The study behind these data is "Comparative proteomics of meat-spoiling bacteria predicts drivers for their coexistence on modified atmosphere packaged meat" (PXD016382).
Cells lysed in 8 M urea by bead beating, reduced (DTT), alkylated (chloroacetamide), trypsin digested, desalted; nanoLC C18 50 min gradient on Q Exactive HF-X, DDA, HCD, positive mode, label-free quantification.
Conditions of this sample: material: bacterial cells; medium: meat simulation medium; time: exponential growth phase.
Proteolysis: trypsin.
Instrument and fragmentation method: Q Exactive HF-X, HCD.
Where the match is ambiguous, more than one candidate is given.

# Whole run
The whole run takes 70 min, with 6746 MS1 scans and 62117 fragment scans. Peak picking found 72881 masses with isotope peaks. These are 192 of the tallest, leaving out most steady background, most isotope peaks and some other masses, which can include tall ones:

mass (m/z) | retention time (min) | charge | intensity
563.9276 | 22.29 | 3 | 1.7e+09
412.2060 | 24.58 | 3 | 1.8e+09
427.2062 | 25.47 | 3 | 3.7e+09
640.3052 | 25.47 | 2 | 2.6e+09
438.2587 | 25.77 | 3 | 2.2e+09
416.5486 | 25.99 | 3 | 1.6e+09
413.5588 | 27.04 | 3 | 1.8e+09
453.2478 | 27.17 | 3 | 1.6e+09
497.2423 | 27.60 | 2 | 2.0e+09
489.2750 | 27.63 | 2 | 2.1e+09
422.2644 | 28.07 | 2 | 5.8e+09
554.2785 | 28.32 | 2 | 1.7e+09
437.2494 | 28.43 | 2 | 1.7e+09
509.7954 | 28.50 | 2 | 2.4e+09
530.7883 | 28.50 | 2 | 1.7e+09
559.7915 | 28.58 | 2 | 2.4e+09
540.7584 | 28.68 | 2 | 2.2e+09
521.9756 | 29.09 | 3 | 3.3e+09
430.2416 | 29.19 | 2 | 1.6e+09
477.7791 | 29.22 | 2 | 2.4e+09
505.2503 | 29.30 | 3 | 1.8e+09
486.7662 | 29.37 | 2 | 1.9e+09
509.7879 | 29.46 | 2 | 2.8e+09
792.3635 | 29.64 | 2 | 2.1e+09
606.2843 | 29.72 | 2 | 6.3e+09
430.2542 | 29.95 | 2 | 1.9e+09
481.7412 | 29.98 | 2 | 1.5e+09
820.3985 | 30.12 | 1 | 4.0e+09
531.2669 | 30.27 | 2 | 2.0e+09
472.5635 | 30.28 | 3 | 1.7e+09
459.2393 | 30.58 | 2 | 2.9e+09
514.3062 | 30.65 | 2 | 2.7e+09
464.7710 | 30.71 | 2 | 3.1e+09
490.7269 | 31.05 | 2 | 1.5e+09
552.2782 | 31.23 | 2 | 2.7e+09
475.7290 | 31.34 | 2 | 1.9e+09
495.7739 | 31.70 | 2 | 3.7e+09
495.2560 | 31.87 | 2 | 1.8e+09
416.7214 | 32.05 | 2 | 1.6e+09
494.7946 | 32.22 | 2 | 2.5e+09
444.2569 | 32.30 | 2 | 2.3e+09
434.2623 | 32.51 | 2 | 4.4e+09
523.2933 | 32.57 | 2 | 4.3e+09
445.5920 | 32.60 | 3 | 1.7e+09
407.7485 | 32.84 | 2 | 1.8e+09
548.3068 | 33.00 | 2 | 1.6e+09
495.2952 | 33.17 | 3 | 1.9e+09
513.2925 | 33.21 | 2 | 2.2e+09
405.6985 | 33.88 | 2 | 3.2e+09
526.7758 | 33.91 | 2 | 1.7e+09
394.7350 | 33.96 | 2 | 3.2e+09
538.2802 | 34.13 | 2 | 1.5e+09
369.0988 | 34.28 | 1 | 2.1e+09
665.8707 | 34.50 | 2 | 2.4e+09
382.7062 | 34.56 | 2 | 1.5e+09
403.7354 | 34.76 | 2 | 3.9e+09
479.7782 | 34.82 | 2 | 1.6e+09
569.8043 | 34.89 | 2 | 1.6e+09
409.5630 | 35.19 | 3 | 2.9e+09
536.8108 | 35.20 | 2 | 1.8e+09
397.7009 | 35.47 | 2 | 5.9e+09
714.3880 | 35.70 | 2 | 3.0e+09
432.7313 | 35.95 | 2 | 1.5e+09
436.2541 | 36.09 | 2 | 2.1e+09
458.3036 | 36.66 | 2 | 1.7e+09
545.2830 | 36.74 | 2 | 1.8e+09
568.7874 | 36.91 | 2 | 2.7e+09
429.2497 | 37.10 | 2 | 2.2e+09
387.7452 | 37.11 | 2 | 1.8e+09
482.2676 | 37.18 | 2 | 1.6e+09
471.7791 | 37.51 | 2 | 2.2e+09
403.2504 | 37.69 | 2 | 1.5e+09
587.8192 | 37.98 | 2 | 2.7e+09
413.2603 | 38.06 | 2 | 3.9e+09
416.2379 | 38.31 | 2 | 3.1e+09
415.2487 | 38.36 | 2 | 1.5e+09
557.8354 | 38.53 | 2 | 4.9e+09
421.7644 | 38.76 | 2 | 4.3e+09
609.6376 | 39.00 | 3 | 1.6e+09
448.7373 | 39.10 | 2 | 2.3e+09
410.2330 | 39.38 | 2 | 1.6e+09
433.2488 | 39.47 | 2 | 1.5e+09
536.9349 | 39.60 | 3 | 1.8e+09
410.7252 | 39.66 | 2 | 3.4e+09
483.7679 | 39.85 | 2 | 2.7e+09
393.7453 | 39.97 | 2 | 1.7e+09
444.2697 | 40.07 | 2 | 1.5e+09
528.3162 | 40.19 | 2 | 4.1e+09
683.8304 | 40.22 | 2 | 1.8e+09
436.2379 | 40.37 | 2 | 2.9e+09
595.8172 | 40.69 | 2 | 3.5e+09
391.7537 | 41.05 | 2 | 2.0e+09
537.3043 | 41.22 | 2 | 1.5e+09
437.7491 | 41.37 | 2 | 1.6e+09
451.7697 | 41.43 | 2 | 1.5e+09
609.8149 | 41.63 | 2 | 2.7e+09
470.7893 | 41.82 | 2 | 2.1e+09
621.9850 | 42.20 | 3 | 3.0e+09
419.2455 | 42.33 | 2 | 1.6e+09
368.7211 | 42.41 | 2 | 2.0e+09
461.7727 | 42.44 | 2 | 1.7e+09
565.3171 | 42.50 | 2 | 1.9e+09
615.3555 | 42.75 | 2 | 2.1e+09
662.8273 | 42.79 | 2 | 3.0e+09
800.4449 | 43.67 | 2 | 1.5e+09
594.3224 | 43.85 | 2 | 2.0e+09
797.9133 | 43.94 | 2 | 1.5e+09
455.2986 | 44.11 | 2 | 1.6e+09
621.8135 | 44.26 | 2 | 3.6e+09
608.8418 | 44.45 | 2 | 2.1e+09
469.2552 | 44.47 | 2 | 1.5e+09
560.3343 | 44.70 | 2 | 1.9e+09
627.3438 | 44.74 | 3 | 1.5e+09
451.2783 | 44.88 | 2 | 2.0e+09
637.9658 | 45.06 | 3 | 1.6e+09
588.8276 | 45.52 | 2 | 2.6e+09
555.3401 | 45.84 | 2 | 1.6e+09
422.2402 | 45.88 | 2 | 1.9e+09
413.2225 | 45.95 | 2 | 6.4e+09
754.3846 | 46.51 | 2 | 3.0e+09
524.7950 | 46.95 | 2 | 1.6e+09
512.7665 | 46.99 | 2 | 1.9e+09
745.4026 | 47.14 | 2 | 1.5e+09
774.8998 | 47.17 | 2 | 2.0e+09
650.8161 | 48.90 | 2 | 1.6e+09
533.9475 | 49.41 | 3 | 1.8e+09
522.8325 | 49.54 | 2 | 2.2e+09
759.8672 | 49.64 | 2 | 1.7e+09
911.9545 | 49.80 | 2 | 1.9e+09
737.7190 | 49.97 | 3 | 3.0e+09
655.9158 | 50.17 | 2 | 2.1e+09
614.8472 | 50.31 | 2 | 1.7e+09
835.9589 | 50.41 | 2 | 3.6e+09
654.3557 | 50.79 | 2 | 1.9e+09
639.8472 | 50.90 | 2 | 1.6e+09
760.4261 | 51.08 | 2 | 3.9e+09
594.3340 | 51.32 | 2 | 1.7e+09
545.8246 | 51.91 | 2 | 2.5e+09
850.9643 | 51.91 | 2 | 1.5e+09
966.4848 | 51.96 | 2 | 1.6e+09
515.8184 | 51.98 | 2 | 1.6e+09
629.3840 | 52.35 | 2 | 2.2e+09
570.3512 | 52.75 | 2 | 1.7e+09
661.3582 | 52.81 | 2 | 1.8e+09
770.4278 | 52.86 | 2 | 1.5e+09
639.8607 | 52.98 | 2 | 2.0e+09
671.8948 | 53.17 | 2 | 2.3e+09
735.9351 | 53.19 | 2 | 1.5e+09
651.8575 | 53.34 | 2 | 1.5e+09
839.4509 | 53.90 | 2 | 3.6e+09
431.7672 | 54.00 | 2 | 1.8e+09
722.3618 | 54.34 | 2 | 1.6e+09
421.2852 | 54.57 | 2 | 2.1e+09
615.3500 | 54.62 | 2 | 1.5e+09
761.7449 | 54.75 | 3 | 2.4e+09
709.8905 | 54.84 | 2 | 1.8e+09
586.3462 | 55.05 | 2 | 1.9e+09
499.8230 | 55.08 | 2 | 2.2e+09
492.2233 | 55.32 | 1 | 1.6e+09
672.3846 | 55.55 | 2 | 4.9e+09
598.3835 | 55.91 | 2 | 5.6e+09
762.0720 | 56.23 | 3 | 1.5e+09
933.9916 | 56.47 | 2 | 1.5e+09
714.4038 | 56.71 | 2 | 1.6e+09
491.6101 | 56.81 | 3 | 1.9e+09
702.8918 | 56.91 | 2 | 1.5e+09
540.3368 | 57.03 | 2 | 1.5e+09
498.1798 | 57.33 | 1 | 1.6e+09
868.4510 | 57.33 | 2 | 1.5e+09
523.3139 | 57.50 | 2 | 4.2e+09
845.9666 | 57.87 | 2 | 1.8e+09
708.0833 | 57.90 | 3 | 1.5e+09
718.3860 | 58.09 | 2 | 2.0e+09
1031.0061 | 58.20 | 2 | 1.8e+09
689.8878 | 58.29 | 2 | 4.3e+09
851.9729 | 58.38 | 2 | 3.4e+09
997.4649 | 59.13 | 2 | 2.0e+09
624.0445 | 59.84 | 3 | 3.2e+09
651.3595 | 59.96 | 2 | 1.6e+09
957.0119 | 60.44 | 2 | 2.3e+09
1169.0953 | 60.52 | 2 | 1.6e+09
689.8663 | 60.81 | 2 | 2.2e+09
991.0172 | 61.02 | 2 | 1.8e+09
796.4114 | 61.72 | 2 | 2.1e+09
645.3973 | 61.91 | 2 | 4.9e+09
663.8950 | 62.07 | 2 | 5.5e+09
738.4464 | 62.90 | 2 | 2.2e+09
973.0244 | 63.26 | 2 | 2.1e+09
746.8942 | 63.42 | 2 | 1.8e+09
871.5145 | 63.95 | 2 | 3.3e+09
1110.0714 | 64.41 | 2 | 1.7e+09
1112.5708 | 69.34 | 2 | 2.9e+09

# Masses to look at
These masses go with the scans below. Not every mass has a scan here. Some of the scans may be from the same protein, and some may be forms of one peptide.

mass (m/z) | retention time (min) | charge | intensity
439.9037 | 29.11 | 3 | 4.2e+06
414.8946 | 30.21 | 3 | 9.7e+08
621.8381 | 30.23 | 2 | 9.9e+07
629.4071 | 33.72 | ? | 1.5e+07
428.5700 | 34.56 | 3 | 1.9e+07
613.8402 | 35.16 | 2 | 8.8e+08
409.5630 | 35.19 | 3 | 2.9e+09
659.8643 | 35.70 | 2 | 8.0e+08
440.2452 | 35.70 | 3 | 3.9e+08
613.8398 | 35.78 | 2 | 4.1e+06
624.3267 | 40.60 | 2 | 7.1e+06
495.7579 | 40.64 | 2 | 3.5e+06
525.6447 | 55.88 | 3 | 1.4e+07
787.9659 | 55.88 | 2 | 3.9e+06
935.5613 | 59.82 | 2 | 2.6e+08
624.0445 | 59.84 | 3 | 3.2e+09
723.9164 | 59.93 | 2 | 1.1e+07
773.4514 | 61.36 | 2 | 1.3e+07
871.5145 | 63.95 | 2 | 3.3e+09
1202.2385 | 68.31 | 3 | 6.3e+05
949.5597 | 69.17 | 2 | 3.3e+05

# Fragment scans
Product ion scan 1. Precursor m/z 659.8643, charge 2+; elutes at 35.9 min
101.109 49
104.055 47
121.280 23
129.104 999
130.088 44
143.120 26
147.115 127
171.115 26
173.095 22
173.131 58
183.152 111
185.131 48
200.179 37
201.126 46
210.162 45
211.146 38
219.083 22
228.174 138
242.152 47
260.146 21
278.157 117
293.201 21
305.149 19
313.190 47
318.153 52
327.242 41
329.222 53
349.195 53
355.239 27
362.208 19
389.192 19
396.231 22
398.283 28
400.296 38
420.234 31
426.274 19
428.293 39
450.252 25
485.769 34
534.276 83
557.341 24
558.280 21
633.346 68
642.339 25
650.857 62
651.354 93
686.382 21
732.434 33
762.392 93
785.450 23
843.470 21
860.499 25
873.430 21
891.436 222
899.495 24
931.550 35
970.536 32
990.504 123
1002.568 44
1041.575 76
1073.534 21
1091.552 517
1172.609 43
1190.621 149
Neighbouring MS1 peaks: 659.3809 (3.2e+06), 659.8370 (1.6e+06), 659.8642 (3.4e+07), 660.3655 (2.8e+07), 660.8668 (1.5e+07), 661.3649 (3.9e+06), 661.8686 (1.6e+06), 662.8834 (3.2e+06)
Marked peaks: 129.104 y1-H2O, 1091.552 y10, 891.436 y8, 1190.621 y11, 228.174 b2, 147.115 y1, 990.504 y9, 278.157 y2, 651.354 precursor-NH3 2+, 762.392 y7, 534.276 y5, 1041.575 b10, 633.346 y6, 650.857 precursor-H2O 2+, 173.131 internal VT-CO, 349.195 y3, 329.222 b3, 101.109 a1, 104.055 immonium M, 201.126 internal VT, 210.162 b2-H2O, 130.088 y1-NH3, 1172.609 b11, 428.293 b4, 211.146 b2-NH3, 400.296 a4, 200.179 a2, 485.769 b9 2+, 970.536 b9, 420.234 y4, 450.252 b8 2+, 557.341 b5, 899.495 b8, 785.450 b7, 1073.534 y10-H2O, 873.430 y8-H2O, 686.382 b6, 260.146 y2-H2O
Proposed sequence: KVTVEEVNAAMK
ID confidence: 0.99

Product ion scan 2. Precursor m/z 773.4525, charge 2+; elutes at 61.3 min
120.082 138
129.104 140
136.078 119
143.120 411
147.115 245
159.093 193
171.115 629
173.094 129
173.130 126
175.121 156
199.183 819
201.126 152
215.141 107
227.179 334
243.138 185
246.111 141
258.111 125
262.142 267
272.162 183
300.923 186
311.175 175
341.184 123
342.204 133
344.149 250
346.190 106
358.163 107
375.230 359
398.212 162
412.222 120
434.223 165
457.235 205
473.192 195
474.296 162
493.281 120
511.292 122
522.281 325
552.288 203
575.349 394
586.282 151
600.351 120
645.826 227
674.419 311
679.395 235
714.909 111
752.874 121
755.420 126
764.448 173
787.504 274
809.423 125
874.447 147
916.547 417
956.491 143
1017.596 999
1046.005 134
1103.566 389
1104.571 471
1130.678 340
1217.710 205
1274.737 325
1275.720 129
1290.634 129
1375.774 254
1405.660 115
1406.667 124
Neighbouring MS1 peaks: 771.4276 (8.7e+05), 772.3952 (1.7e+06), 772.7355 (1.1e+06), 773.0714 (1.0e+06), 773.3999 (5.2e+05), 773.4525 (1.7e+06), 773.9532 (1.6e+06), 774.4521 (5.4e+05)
Marked peaks: 1017.596 y9, 171.115 b2, 916.547 y8, 143.120 a2, 575.349 y5, 375.230 y3, 1130.678 y10, 1274.737 y12, 674.419 y6, 787.504 y7, 262.142 y2, 1375.774 y13, 147.115 y1, 679.395 y13-H2O 2+, 1217.710 y11, 243.138 internal EL, 272.162 b3, 311.175 b4-H2O, 764.448 precursor-H2O 2+, 398.212 b5-H2O, 474.296 y4, 201.126 internal SL, 246.111 internal TGS, 129.104 y1-H2O, 342.204 internal ELV, 173.094 internal AT, 173.130 internal SL-CO, 511.292 b6-H2O, 600.351 y11-H2O 2+, 714.909 y14-H2O 2+, 215.141 internal LT
Proposed sequence: VATGSLTELVTVLDK
ID confidence: 0.99

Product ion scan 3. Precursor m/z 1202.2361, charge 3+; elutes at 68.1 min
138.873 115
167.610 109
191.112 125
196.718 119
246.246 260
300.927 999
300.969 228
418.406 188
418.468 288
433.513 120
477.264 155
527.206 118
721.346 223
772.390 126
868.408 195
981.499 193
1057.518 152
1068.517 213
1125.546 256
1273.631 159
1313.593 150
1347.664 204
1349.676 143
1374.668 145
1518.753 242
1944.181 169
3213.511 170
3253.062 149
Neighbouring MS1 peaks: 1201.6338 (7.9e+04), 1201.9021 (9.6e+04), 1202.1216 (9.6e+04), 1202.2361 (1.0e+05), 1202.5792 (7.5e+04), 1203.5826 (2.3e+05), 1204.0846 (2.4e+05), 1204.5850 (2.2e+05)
Marked peaks: 1125.546 y10, 721.346 y6, 1068.517 y9, 868.408 y7, 981.499 y8, 477.264 y4, 527.206 b6-H2O
Proposed sequence: AAAN(deam)ESFGYNTDAIVSSDIVGM(ox)TFGSLFDETQTK with an M+1 precursor
ID confidence: 0.40
Next best: AAANESFGYNTDAIVSSDIVGM(ox)TFGSLFDETQTK with an M+2 precursor [0.10]; AAANESFGYN(deam)TDAIVSSDIVGM(ox)TFGSLFDETQTK with an M+1 precursor [0.05]; anything else [0.45]

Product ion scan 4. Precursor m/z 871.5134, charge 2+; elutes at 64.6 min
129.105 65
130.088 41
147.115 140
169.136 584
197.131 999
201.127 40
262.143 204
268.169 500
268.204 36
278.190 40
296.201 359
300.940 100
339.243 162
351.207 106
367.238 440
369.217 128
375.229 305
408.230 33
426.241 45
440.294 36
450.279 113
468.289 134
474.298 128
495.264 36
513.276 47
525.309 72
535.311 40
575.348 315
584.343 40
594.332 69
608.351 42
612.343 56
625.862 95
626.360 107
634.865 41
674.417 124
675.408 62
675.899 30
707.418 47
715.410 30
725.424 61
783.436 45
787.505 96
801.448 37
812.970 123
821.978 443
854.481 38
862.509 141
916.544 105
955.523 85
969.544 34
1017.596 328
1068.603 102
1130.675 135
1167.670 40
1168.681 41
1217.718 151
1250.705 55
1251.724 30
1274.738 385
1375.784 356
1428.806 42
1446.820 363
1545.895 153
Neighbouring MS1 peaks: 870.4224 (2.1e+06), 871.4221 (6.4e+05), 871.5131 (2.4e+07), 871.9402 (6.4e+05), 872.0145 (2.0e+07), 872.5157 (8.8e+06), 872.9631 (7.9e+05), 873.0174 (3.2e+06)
Compared with scan 2, this peptide measures about 196.12 Da heavier. Shared peaks include scan 2's y6, y7, y8, y9, y10, y11, y12 and y13. Moved by the same mass: that scan's b2 to 367.238 (b4 here), b3 to 468.289 (b5 here).
Marked peaks: 197.131 b2, 169.136 a2, 268.169 internal PVA, 821.978 y16 2+, 367.238 b4, 1274.738 y12, 1446.820 y14, 296.201 b3, 1375.784 y13, 1017.596 y9, 575.348 y5, 375.229 y3, 262.143 y2, 339.243 a4, 1545.895 y15, 1217.718 y11, 862.509 precursor-H2O 2+, 147.115 y1, 1130.675 y10, 468.289 b5, 369.217 internal PVAT, 474.298 y4, 674.417 y6, 812.970 y16-H2O 2+, 450.279 b5-H2O, 916.544 y8, 1068.603 b11, 787.505 y7, 955.523 b10, 525.309 b6, 594.332 b7-H2O, 129.105 y1-H2O, 725.424 b8, 612.343 b7, 1250.705 b13-H2O, 707.418 b8-H2O, 513.276 internal PVATGS, 426.241 internal PVATG, 1428.806 y14-H2O, 130.088 y1-NH3, 1168.681 b12 M+1, 278.190 b3-H2O, 1167.670 b12, 584.343 a7, 201.127 internal SL, 440.294 a5, 268.204 a3
Proposed sequence: VPVATGSLTELVTVLDK
ID confidence: 0.99

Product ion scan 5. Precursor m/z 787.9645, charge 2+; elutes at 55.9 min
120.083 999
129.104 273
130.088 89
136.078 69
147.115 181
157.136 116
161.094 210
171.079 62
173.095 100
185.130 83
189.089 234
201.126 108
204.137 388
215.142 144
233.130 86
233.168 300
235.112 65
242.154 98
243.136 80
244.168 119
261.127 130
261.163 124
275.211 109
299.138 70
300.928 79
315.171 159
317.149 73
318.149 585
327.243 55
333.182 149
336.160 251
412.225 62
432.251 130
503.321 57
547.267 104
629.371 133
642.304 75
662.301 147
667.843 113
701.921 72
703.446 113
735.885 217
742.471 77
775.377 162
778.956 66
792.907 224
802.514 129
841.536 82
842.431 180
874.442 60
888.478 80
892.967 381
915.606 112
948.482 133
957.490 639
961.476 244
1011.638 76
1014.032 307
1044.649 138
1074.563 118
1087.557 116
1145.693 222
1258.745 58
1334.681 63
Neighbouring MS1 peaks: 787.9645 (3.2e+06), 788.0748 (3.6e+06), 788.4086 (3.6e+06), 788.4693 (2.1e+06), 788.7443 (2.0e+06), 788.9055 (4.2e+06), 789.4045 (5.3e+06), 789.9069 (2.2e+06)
Marked peaks: 129.104 y1-H2O, 1145.693 y10, 147.115 y1, 1044.649 y9, 802.514 y7, 703.446 y6, 915.606 y8, 275.211 y2, 173.095 b2, 130.088 y1-NH3, 317.149 b4, 701.921 y13 2+, 299.138 b4-H2O, 778.956 precursor-H2O 2+, 412.225 b5-H2O, 503.321 y4
Proposed sequence: ATGSLTELVTVLDKK
ID confidence: 0.99

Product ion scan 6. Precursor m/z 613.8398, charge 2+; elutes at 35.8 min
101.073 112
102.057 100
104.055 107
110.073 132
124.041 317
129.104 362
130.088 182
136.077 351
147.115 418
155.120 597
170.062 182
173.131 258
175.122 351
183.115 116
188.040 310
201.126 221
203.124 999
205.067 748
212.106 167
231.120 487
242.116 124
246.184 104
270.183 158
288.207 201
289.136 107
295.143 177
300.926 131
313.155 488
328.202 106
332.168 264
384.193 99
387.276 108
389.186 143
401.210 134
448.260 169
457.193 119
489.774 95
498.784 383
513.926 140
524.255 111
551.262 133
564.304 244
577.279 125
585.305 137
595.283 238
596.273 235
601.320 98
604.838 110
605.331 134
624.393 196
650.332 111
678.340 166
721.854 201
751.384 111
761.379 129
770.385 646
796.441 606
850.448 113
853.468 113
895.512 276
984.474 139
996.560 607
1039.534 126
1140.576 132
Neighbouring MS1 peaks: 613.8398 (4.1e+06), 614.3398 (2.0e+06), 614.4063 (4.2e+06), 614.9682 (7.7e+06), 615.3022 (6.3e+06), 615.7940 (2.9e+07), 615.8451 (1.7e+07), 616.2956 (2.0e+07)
Marked peaks: 203.124 a2, 996.560 y9, 796.441 y7, 231.120 b2, 147.115 y1, 498.784 y9 2+, 129.104 y1-H2O, 895.512 y8, 332.168 b3, 564.304 y10 2+, 624.393 y5, 130.088 y1-NH3, 448.260 y8 2+, 605.331 precursor-NH3 2+, 110.073 immonium H, 101.073 immonium Q, 604.838 precursor-H2O 2+, 104.055 immonium M, 246.184 y2, 489.774 y9-H2O 2+
Proposed sequence: VMTVGDHQLVK
ID confidence: 0.99

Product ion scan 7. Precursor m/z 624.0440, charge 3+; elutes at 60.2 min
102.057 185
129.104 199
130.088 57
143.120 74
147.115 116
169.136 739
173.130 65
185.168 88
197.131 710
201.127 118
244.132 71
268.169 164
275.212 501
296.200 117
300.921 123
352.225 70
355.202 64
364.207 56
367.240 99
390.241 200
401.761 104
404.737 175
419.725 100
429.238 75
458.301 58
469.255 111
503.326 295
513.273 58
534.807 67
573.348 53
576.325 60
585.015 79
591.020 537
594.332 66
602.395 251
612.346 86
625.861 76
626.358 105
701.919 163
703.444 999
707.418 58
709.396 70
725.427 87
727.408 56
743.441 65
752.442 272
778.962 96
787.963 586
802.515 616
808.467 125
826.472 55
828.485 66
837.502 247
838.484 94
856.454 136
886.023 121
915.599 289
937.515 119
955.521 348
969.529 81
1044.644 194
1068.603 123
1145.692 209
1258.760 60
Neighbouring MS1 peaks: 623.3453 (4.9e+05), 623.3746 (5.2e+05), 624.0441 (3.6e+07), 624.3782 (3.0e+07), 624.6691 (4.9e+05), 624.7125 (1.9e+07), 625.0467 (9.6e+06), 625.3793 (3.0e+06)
Relative to scan 4, this peptide measures about 128.10 Da heavier. Recurring here: scan 4's b2, b3, b4, b7, b8, b10, b11 and y1. Moved by the same mass: scan 4's y2 to 390.241 (y3 here), y3 to 503.326 (y4 here), y4 to 602.395 (y5 here), y5 to 703.444 (y6 here), y6 to 802.515 (y7 here).
Marked peaks: 703.444 y6, 169.136 a2, 197.131 b2, 802.515 y7, 787.963 y15 2+, 591.020 y17 3+, 275.212 y2, 955.521 b10, 503.326 y4, 915.599 y8, 752.442 y14 2+, 602.395 y5, 837.502 y16 2+, 1145.692 y10, 390.241 y3, 129.104 y1-H2O, 1044.644 y9, 102.057 immonium E, 268.169 internal PVA, 701.919 y13 2+, 808.467 b9-H2O, 1068.603 b11, 886.023 y17 2+, 937.515 b10-H2O, 201.127 internal SL, 296.200 b3, 147.115 y1, 401.761 y7 2+, 367.240 b4, 778.962 y15-H2O 2+, 725.427 b8, 612.346 b7, 429.238 internal TVLD, 244.132 internal DK, 352.225 y6 2+, 828.485 y16-H2O 2+, 594.332 b7-H2O, 743.441 y14-H2O 2+, 173.130 internal SL-CO, 458.301 y8 2+, 513.273 internal PVATGS, 707.418 b8-H2O, 130.088 y1-NH3, 826.472 b9, 573.348 y10 2+
Proposed sequence: VPVATGSLTELVTVLDKK
ID confidence: 0.99

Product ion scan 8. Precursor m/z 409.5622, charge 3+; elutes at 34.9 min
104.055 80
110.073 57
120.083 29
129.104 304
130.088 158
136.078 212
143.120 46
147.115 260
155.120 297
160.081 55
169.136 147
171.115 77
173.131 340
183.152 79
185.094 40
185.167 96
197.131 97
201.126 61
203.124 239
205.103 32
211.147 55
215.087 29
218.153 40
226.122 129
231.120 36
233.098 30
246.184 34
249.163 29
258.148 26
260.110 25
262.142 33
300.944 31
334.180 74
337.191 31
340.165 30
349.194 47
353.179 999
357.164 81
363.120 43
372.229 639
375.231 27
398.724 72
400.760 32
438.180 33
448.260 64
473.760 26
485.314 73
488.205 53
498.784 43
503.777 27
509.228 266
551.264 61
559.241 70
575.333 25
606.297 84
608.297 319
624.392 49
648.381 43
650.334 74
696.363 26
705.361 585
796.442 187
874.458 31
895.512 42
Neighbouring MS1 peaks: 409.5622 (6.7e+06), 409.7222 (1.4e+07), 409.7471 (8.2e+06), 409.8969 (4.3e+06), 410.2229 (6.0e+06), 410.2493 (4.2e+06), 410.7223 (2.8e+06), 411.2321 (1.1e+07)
Same neutral mass as scan 6, at another charge. The peaks in common include scan 6's b2, y1, y2, y5, y7, y8, y8 2+ and y9 2+.
Marked peaks: 129.104 y1-H2O, 147.115 y1, 203.124 a2, 796.442 y7, 130.088 y1-NH3, 104.055 immonium M, 398.724 y7 2+, 448.260 y8 2+, 110.073 immonium H, 624.392 y5, 498.784 y9 2+, 895.512 y8, 231.120 b2, 246.184 y2
Proposed sequence: VMTVGDHQLVK
ID confidence: 0.99

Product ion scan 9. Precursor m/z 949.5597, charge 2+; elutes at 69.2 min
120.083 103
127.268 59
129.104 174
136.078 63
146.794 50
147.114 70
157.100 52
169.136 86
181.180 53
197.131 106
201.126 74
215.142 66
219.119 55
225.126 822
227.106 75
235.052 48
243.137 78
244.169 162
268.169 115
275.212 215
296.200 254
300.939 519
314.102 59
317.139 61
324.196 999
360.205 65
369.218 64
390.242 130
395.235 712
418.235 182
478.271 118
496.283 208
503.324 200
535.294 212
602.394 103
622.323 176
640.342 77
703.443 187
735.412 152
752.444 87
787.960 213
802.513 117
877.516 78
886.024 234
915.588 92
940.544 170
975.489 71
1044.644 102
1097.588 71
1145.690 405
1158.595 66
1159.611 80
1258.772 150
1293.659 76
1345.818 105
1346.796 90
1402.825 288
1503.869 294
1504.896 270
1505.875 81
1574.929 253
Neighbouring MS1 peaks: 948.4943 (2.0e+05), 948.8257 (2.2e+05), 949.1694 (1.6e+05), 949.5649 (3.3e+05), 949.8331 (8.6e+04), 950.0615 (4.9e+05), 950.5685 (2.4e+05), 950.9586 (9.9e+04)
Against scan 7, this peptide measures about 27.99 Da heavier. Shared peaks include scan 7's y6, y7, y8, y9, y10, y14 2+, y15 2+ and y17 2+. Shifted by that mass: scan 7's b2 to 225.126, b3 to 324.196, b4 to 395.235, b7 to 640.342.
Marked peaks: 324.196 b3, 225.126 b2, 395.235 b4, 1145.690 y10, 1503.869 y14, 1402.825 y13, 296.200 a3, 1574.929 y15, 886.024 y17 2+, 275.212 y2, 787.960 y15 2+, 535.294 b6-H2O, 496.283 b5, 503.324 y4, 703.443 y6, 622.323 b7-H2O, 129.104 y1-H2O, 940.544 precursor-H2O 2+, 735.412 b8-H2O, 1258.772 y11, 390.242 y3, 478.271 b5-H2O, 802.513 y7, 268.169 internal PVA, 197.131 a2, 1345.818 y12, 602.394 y5, 1044.644 y9, 915.588 y8, 752.444 y14 2+, 877.516 y17-NH3 2+, 243.137 internal EL, 640.342 b7, 201.126 internal SL, 147.114 y1, 215.142 internal LT, 369.218 internal PVAT
Proposed sequence: (fo)-VPVATGSLTELVTVLDKK
ID confidence: 0.90

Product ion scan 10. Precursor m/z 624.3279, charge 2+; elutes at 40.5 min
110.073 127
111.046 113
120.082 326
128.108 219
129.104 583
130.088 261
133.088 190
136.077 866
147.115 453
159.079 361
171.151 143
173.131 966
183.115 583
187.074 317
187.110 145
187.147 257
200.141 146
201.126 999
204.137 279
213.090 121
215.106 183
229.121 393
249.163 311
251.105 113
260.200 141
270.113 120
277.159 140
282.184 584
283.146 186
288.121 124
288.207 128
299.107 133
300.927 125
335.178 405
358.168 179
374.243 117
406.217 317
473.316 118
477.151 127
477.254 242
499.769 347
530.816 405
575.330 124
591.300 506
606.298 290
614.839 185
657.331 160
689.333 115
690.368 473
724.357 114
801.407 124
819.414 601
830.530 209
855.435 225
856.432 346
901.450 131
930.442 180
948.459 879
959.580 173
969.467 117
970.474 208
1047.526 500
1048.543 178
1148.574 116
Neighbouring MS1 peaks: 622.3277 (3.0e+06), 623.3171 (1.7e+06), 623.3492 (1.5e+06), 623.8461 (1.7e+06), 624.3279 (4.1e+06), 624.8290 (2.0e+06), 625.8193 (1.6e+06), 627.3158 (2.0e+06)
Marked peaks: 201.126 b2, 173.131 a2, 948.459 y8, 819.414 y7, 282.184 b3-H2O, 129.104 y1-H2O, 183.115 b2-H2O, 591.300 y5, 1047.526 y9, 690.368 y6, 147.115 y1, 335.178 y2, 229.121 internal VE, 406.217 y3, 130.088 y1-NH3, 477.254 y4, 930.442 y8-H2O, 358.168 internal VEE, 801.407 y7-H2O, 1148.574 y10
Proposed sequence: VTVEEVNAAM(cam)K
ID confidence: 0.70
Next best: anything else [0.30]

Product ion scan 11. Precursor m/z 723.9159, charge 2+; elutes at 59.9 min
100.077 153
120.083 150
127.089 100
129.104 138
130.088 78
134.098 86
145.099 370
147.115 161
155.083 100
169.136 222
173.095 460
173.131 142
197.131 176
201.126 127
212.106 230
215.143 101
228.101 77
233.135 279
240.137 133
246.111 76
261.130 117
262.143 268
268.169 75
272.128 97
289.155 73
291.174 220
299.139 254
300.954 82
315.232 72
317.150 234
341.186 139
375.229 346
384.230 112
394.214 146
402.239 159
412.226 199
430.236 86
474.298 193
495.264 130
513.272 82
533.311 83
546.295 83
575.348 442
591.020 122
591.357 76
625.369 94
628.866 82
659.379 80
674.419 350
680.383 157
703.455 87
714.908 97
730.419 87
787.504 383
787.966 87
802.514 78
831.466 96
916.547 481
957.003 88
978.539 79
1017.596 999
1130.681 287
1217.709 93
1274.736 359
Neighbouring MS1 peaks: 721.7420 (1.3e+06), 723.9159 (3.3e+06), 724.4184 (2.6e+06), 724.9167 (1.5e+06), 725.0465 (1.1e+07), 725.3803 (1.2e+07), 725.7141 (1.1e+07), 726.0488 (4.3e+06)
Compared with scan 2, the neutral mass is about 99.07 Da lighter. Recurring here: scan 2's y5, y6, y7, y8, y9, y10, y11 and y12. Shifted by that mass: that scan's b3 to 173.095 (b2 here).
Marked peaks: 1017.596 y9, 916.547 y8, 173.095 b2, 575.348 y5, 787.504 y7, 145.099 a2, 1274.736 y12, 674.419 y6, 375.229 y3, 1130.681 y10, 262.143 y2, 299.139 b4-H2O, 317.150 b4, 212.106 b3-H2O, 412.226 b5-H2O, 474.298 y4, 197.131 internal LT-H2O, 147.115 y1, 402.239 a5, 173.131 internal SL-CO, 129.104 y1-H2O, 201.126 internal SL, 215.143 internal LT, 155.083 b2-H2O, 714.908 precursor-H2O 2+, 1217.709 y11, 430.236 b5, 513.272 b6-H2O, 628.866 y12-H2O 2+, 130.088 y1-NH3, 228.101 internal TGS-H2O, 246.111 internal TGS, 289.155 a4
Proposed sequence: ATGSLTELVTVLDK
ID confidence: 0.99

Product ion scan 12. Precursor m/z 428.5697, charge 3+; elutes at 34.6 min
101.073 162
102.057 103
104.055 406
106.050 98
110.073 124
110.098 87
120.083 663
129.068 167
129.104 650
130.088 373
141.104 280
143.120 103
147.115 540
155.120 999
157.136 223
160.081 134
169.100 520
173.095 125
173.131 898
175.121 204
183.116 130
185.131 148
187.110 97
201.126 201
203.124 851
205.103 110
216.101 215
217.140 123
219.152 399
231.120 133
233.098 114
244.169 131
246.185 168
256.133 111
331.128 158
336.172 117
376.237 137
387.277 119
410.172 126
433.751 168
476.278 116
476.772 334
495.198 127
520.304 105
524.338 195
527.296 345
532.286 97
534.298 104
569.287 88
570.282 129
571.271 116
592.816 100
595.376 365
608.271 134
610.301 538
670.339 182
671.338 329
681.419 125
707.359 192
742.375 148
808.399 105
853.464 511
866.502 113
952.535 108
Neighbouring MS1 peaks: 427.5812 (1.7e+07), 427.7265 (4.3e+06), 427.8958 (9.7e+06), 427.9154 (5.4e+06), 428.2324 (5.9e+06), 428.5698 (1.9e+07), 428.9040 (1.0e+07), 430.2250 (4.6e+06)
Compared with scan 6, this peptide measures about 57.02 Da heavier. Recurring here: that scan's b2, y1 and y2. Moved by the same mass, divided by the ion's charge: scan 6's y5 to 681.419, y7 to 853.464, y8 to 952.535, y8 2+ to 476.772, y9 2+ to 527.296.
Marked peaks: 203.124 a2, 129.104 y1-H2O, 147.115 y1, 853.464 y7, 104.055 immonium M, 130.088 y1-NH3, 527.296 y9 2+, 476.772 y8 2+, 246.185 y2, 101.073 immonium Q, 231.120 b2, 244.169 y4 2+, 681.419 y5, 110.073 immonium H, 952.535 y8, 592.816 y10 2+
Proposed sequence: VMTVGDH(cam)QLVK
ID confidence: 0.70
Next best: anything else [0.30]

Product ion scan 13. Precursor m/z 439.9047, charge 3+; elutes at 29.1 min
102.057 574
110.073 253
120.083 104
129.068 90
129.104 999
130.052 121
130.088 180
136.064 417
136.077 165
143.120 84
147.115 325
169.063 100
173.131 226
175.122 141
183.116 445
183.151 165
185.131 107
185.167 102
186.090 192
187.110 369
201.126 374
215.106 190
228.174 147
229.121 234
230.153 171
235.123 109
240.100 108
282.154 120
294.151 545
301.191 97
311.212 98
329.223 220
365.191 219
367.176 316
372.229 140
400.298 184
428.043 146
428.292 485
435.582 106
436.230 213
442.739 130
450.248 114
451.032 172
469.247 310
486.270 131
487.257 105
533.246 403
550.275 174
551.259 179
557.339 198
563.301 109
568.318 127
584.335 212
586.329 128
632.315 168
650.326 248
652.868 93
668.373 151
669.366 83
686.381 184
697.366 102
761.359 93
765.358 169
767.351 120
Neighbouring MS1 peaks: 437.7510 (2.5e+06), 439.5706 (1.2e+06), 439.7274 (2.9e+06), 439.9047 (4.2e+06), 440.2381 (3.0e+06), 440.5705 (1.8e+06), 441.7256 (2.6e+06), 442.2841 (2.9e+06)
Against scan 1, the neutral mass is about 1.02 Da lighter. Recurring here: scan 1's b2, b3, b4, b5, b6 and y1. Moved by the same mass: scan 1's y5 to 533.246, y6 to 632.315, y7 to 761.359.
Marked peaks: 129.104 y1-H2O, 102.057 immonium E, 294.151 y2, 428.292 b4, 533.246 y5, 147.115 y1, 469.247 y5-CH4SO, 329.223 b3, 365.191 y3, 436.230 y4, 557.339 b5, 686.381 b6, 400.298 a4, 130.088 y1-NH3, 230.153 y2-CH4SO, 632.315 y6, 668.373 b6-H2O, 228.174 b2, 372.229 y4-CH4SO, 568.318 y6-CH4SO, 240.100 internal N(-nh3)AA, 697.366 y7-CH4SO, 311.212 b3-H2O, 301.191 y3-CH4SO, 761.359 y7
Proposed sequence: KVTVEEVN(-nh3)AAM(ox)K
ID confidence: 0.70
Next best: anything else [0.30]

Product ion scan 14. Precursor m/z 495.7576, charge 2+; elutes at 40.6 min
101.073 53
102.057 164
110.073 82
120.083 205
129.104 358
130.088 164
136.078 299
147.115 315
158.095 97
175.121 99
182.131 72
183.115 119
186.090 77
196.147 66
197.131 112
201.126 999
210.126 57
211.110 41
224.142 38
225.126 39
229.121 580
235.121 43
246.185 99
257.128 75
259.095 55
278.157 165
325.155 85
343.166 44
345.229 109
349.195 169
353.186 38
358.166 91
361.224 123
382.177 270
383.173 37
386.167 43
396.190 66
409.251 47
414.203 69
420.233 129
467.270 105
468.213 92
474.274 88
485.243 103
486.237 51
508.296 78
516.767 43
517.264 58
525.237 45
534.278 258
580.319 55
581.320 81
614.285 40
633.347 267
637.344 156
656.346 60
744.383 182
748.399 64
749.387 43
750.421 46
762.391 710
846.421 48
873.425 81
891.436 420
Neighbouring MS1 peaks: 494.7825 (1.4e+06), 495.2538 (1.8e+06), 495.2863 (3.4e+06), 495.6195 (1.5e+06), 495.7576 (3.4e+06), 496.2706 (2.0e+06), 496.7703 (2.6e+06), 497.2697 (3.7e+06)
Against scan 1, this peptide measures about 328.21 Da lighter. Recurring here: that scan's y1, y2, y3, y4, y5, y6, y7 and y8. Shifted by that mass: that scan's b5 to 229.121 (b2 here), b6 to 358.166 (b3 here).
Marked peaks: 201.126 a2, 762.391 y7, 229.121 b2, 891.436 y8, 129.104 y1-H2O, 147.115 y1, 633.347 y6, 534.278 y5, 744.383 y7-H2O, 349.195 y3, 278.157 y2, 102.057 immonium E, 130.088 y1-NH3, 420.233 y4, 158.095 internal NA-CO, 358.166 b3, 325.155 internal EVN-H2O, 873.425 y8-H2O, 186.090 internal NA, 257.128 internal NAA, 414.203 internal EVNA, 259.095 internal EE, 343.166 internal EVN, 211.110 b2-H2O
Proposed sequence: VEEVNAAMK
ID confidence: 0.99

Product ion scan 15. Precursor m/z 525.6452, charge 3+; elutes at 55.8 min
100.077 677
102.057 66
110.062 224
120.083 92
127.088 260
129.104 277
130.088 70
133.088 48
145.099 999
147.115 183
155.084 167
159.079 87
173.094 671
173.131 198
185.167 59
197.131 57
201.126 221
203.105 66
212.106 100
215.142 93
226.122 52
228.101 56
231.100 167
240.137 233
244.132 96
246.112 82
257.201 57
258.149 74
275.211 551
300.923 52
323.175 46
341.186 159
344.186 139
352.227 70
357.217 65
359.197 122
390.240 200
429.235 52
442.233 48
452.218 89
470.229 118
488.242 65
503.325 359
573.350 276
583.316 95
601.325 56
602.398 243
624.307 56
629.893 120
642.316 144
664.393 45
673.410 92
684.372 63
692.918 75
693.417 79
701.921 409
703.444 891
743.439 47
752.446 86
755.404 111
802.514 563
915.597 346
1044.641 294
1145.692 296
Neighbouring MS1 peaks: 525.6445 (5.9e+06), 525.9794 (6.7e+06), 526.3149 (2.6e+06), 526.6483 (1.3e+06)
The same neutral mass as scan 5, at another charge and at about the same time. Recurring here: that scan's y2, y4, y6, y7, y8, y9, y10 and y13 2+.
Marked peaks: 145.099 a2, 703.444 y6, 173.094 b2, 802.514 y7, 275.211 y2, 701.921 y13 2+, 503.325 y4, 915.597 y8, 1145.692 y10, 1044.641 y9, 129.104 y1-H2O, 573.350 y10 2+, 602.398 y5, 240.137 internal GSL-H2O, 201.126 internal SL, 390.240 y3, 173.131 internal SL-CO, 147.115 y1, 155.084 b2-H2O, 231.100 internal TE, 642.316 b7-H2O, 344.186 internal LTE, 359.197 internal TGSL, 629.893 y11 2+, 755.404 b8-H2O, 212.106 b3-H2O, 244.132 internal DK, 215.142 internal LT, 673.410 y12 2+, 159.079 internal TG, 752.446 y14 2+, 246.112 internal TGS, 693.417 y13-H2O 2+ M+1, 692.918 y13-H2O 2+, 258.149 internal GSL, 130.088 y1-NH3, 352.227 y6 2+, 203.105 internal TE-CO, 102.057 immonium E, 357.217 internal LDK, 197.131 internal LT-H2O, 257.201 y2-H2O, 228.101 internal TGS-H2O, 743.439 y14-H2O 2+
Proposed sequence: ATGSLTELVTVLDKK
ID confidence: 0.99

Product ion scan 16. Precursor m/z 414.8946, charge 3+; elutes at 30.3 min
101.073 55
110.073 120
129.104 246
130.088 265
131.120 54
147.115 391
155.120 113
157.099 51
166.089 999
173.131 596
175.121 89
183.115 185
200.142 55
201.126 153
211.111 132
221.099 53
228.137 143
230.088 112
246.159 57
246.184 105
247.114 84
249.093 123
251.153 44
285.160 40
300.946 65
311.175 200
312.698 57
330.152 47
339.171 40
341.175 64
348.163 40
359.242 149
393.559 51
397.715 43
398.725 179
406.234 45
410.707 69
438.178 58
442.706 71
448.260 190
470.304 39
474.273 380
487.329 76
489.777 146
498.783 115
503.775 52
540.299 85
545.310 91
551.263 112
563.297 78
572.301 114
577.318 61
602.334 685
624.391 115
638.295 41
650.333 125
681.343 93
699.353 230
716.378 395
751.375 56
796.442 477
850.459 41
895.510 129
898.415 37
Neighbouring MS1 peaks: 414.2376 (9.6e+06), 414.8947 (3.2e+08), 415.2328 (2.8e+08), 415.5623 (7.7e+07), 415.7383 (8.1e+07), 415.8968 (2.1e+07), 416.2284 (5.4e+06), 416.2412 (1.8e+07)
Relative to scan 6, this peptide measures about 16.00 Da heavier. Shared peaks include that scan's y1, y2, y5, y7, y8, y8 2+ and y9 2+. Shifted by that mass, divided by the ion's charge: that scan's b2 to 247.114, b3 to 348.163, y10 2+ to 572.301.
Marked peaks: 796.442 y7, 147.115 y1, 130.088 y1-NH3, 129.104 y1-H2O, 448.260 y8 2+, 183.115 b2-CH4SO, 398.725 y7 2+, 489.777 y9-H2O 2+, 895.510 y8, 110.073 immonium H, 624.391 y5, 498.783 y9 2+, 572.301 y10 2+, 246.184 y2, 540.299 y10-CH4SO 2+, 247.114 b2, 563.297 y10-H2O 2+, 487.329 y4, 442.706 b8 2+, 438.178 internal GDHQ, 312.698 y5 2+, 101.073 immonium Q, 393.559 precursor-CH4SO 3+, 330.152 b3-H2O, 348.163 b3, 470.304 y4-NH3
Proposed sequence: VM(ox)TVGDHQLVK
ID confidence: 0.99
Likely co-fragmented peptide: LNGADIAR, charge 2, m/z 415.23; its peaks: 175.121 y1, 228.137 b2, 246.159 y2, 285.160 b3, 359.242 y3, 474.273 y4, 545.310 y5, 602.334 y6, 716.378 y7

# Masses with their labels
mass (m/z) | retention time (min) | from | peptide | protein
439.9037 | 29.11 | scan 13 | KVTVEEVN(-nh3)AAM(ox)K (uncertain) | gap, if the peptide is right
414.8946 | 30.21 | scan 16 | VM(ox)TVGDHQLVK | gap
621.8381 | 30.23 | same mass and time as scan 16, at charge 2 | VM(ox)TVGDHQLVK | gap
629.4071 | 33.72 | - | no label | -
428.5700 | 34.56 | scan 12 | VMTVGDH(cam)QLVK (uncertain) | gap, if the peptide is right
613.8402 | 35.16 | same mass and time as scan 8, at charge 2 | VMTVGDHQLVK | gap
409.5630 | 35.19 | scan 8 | VMTVGDHQLVK | gap
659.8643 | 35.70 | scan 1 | KVTVEEVNAAMK | gap
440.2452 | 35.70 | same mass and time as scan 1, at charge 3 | KVTVEEVNAAMK | gap
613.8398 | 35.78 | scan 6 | VMTVGDHQLVK | gap
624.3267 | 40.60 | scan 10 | VTVEEVNAAM(cam)K (uncertain) | gap, if the peptide is right
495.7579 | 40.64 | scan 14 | VEEVNAAMK | gap
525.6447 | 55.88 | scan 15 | ATGSLTELVTVLDKK | gap
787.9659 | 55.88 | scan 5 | ATGSLTELVTVLDKK | gap
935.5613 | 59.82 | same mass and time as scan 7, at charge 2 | VPVATGSLTELVTVLDKK | gap
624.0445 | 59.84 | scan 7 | VPVATGSLTELVTVLDKK | gap
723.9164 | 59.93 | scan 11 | ATGSLTELVTVLDK | gap
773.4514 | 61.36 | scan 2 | VATGSLTELVTVLDK | gap
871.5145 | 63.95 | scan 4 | VPVATGSLTELVTVLDK | gap
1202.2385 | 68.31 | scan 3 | AAAN(deam)ESFGYNTDAIVSSDIVGM(ox)TFGSLFDETQTK with an M+1 precursor (only a guess) | gap, if the peptide is right
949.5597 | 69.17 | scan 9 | (fo)-VPVATGSLTELVTVLDKK | gap

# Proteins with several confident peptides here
- Scans 1, 2, 4, 5, 6, 7, 8, 9, 11, 14, 15 and 16: 8 peptides of Glyceraldehyde-3-phosphate dehydrogenase (gap, A0A2R7ZY66). These scans cover residues 235-263 and 298-308 of its 334 residues. Scans 3, 10, 12 and 13 may belong here too.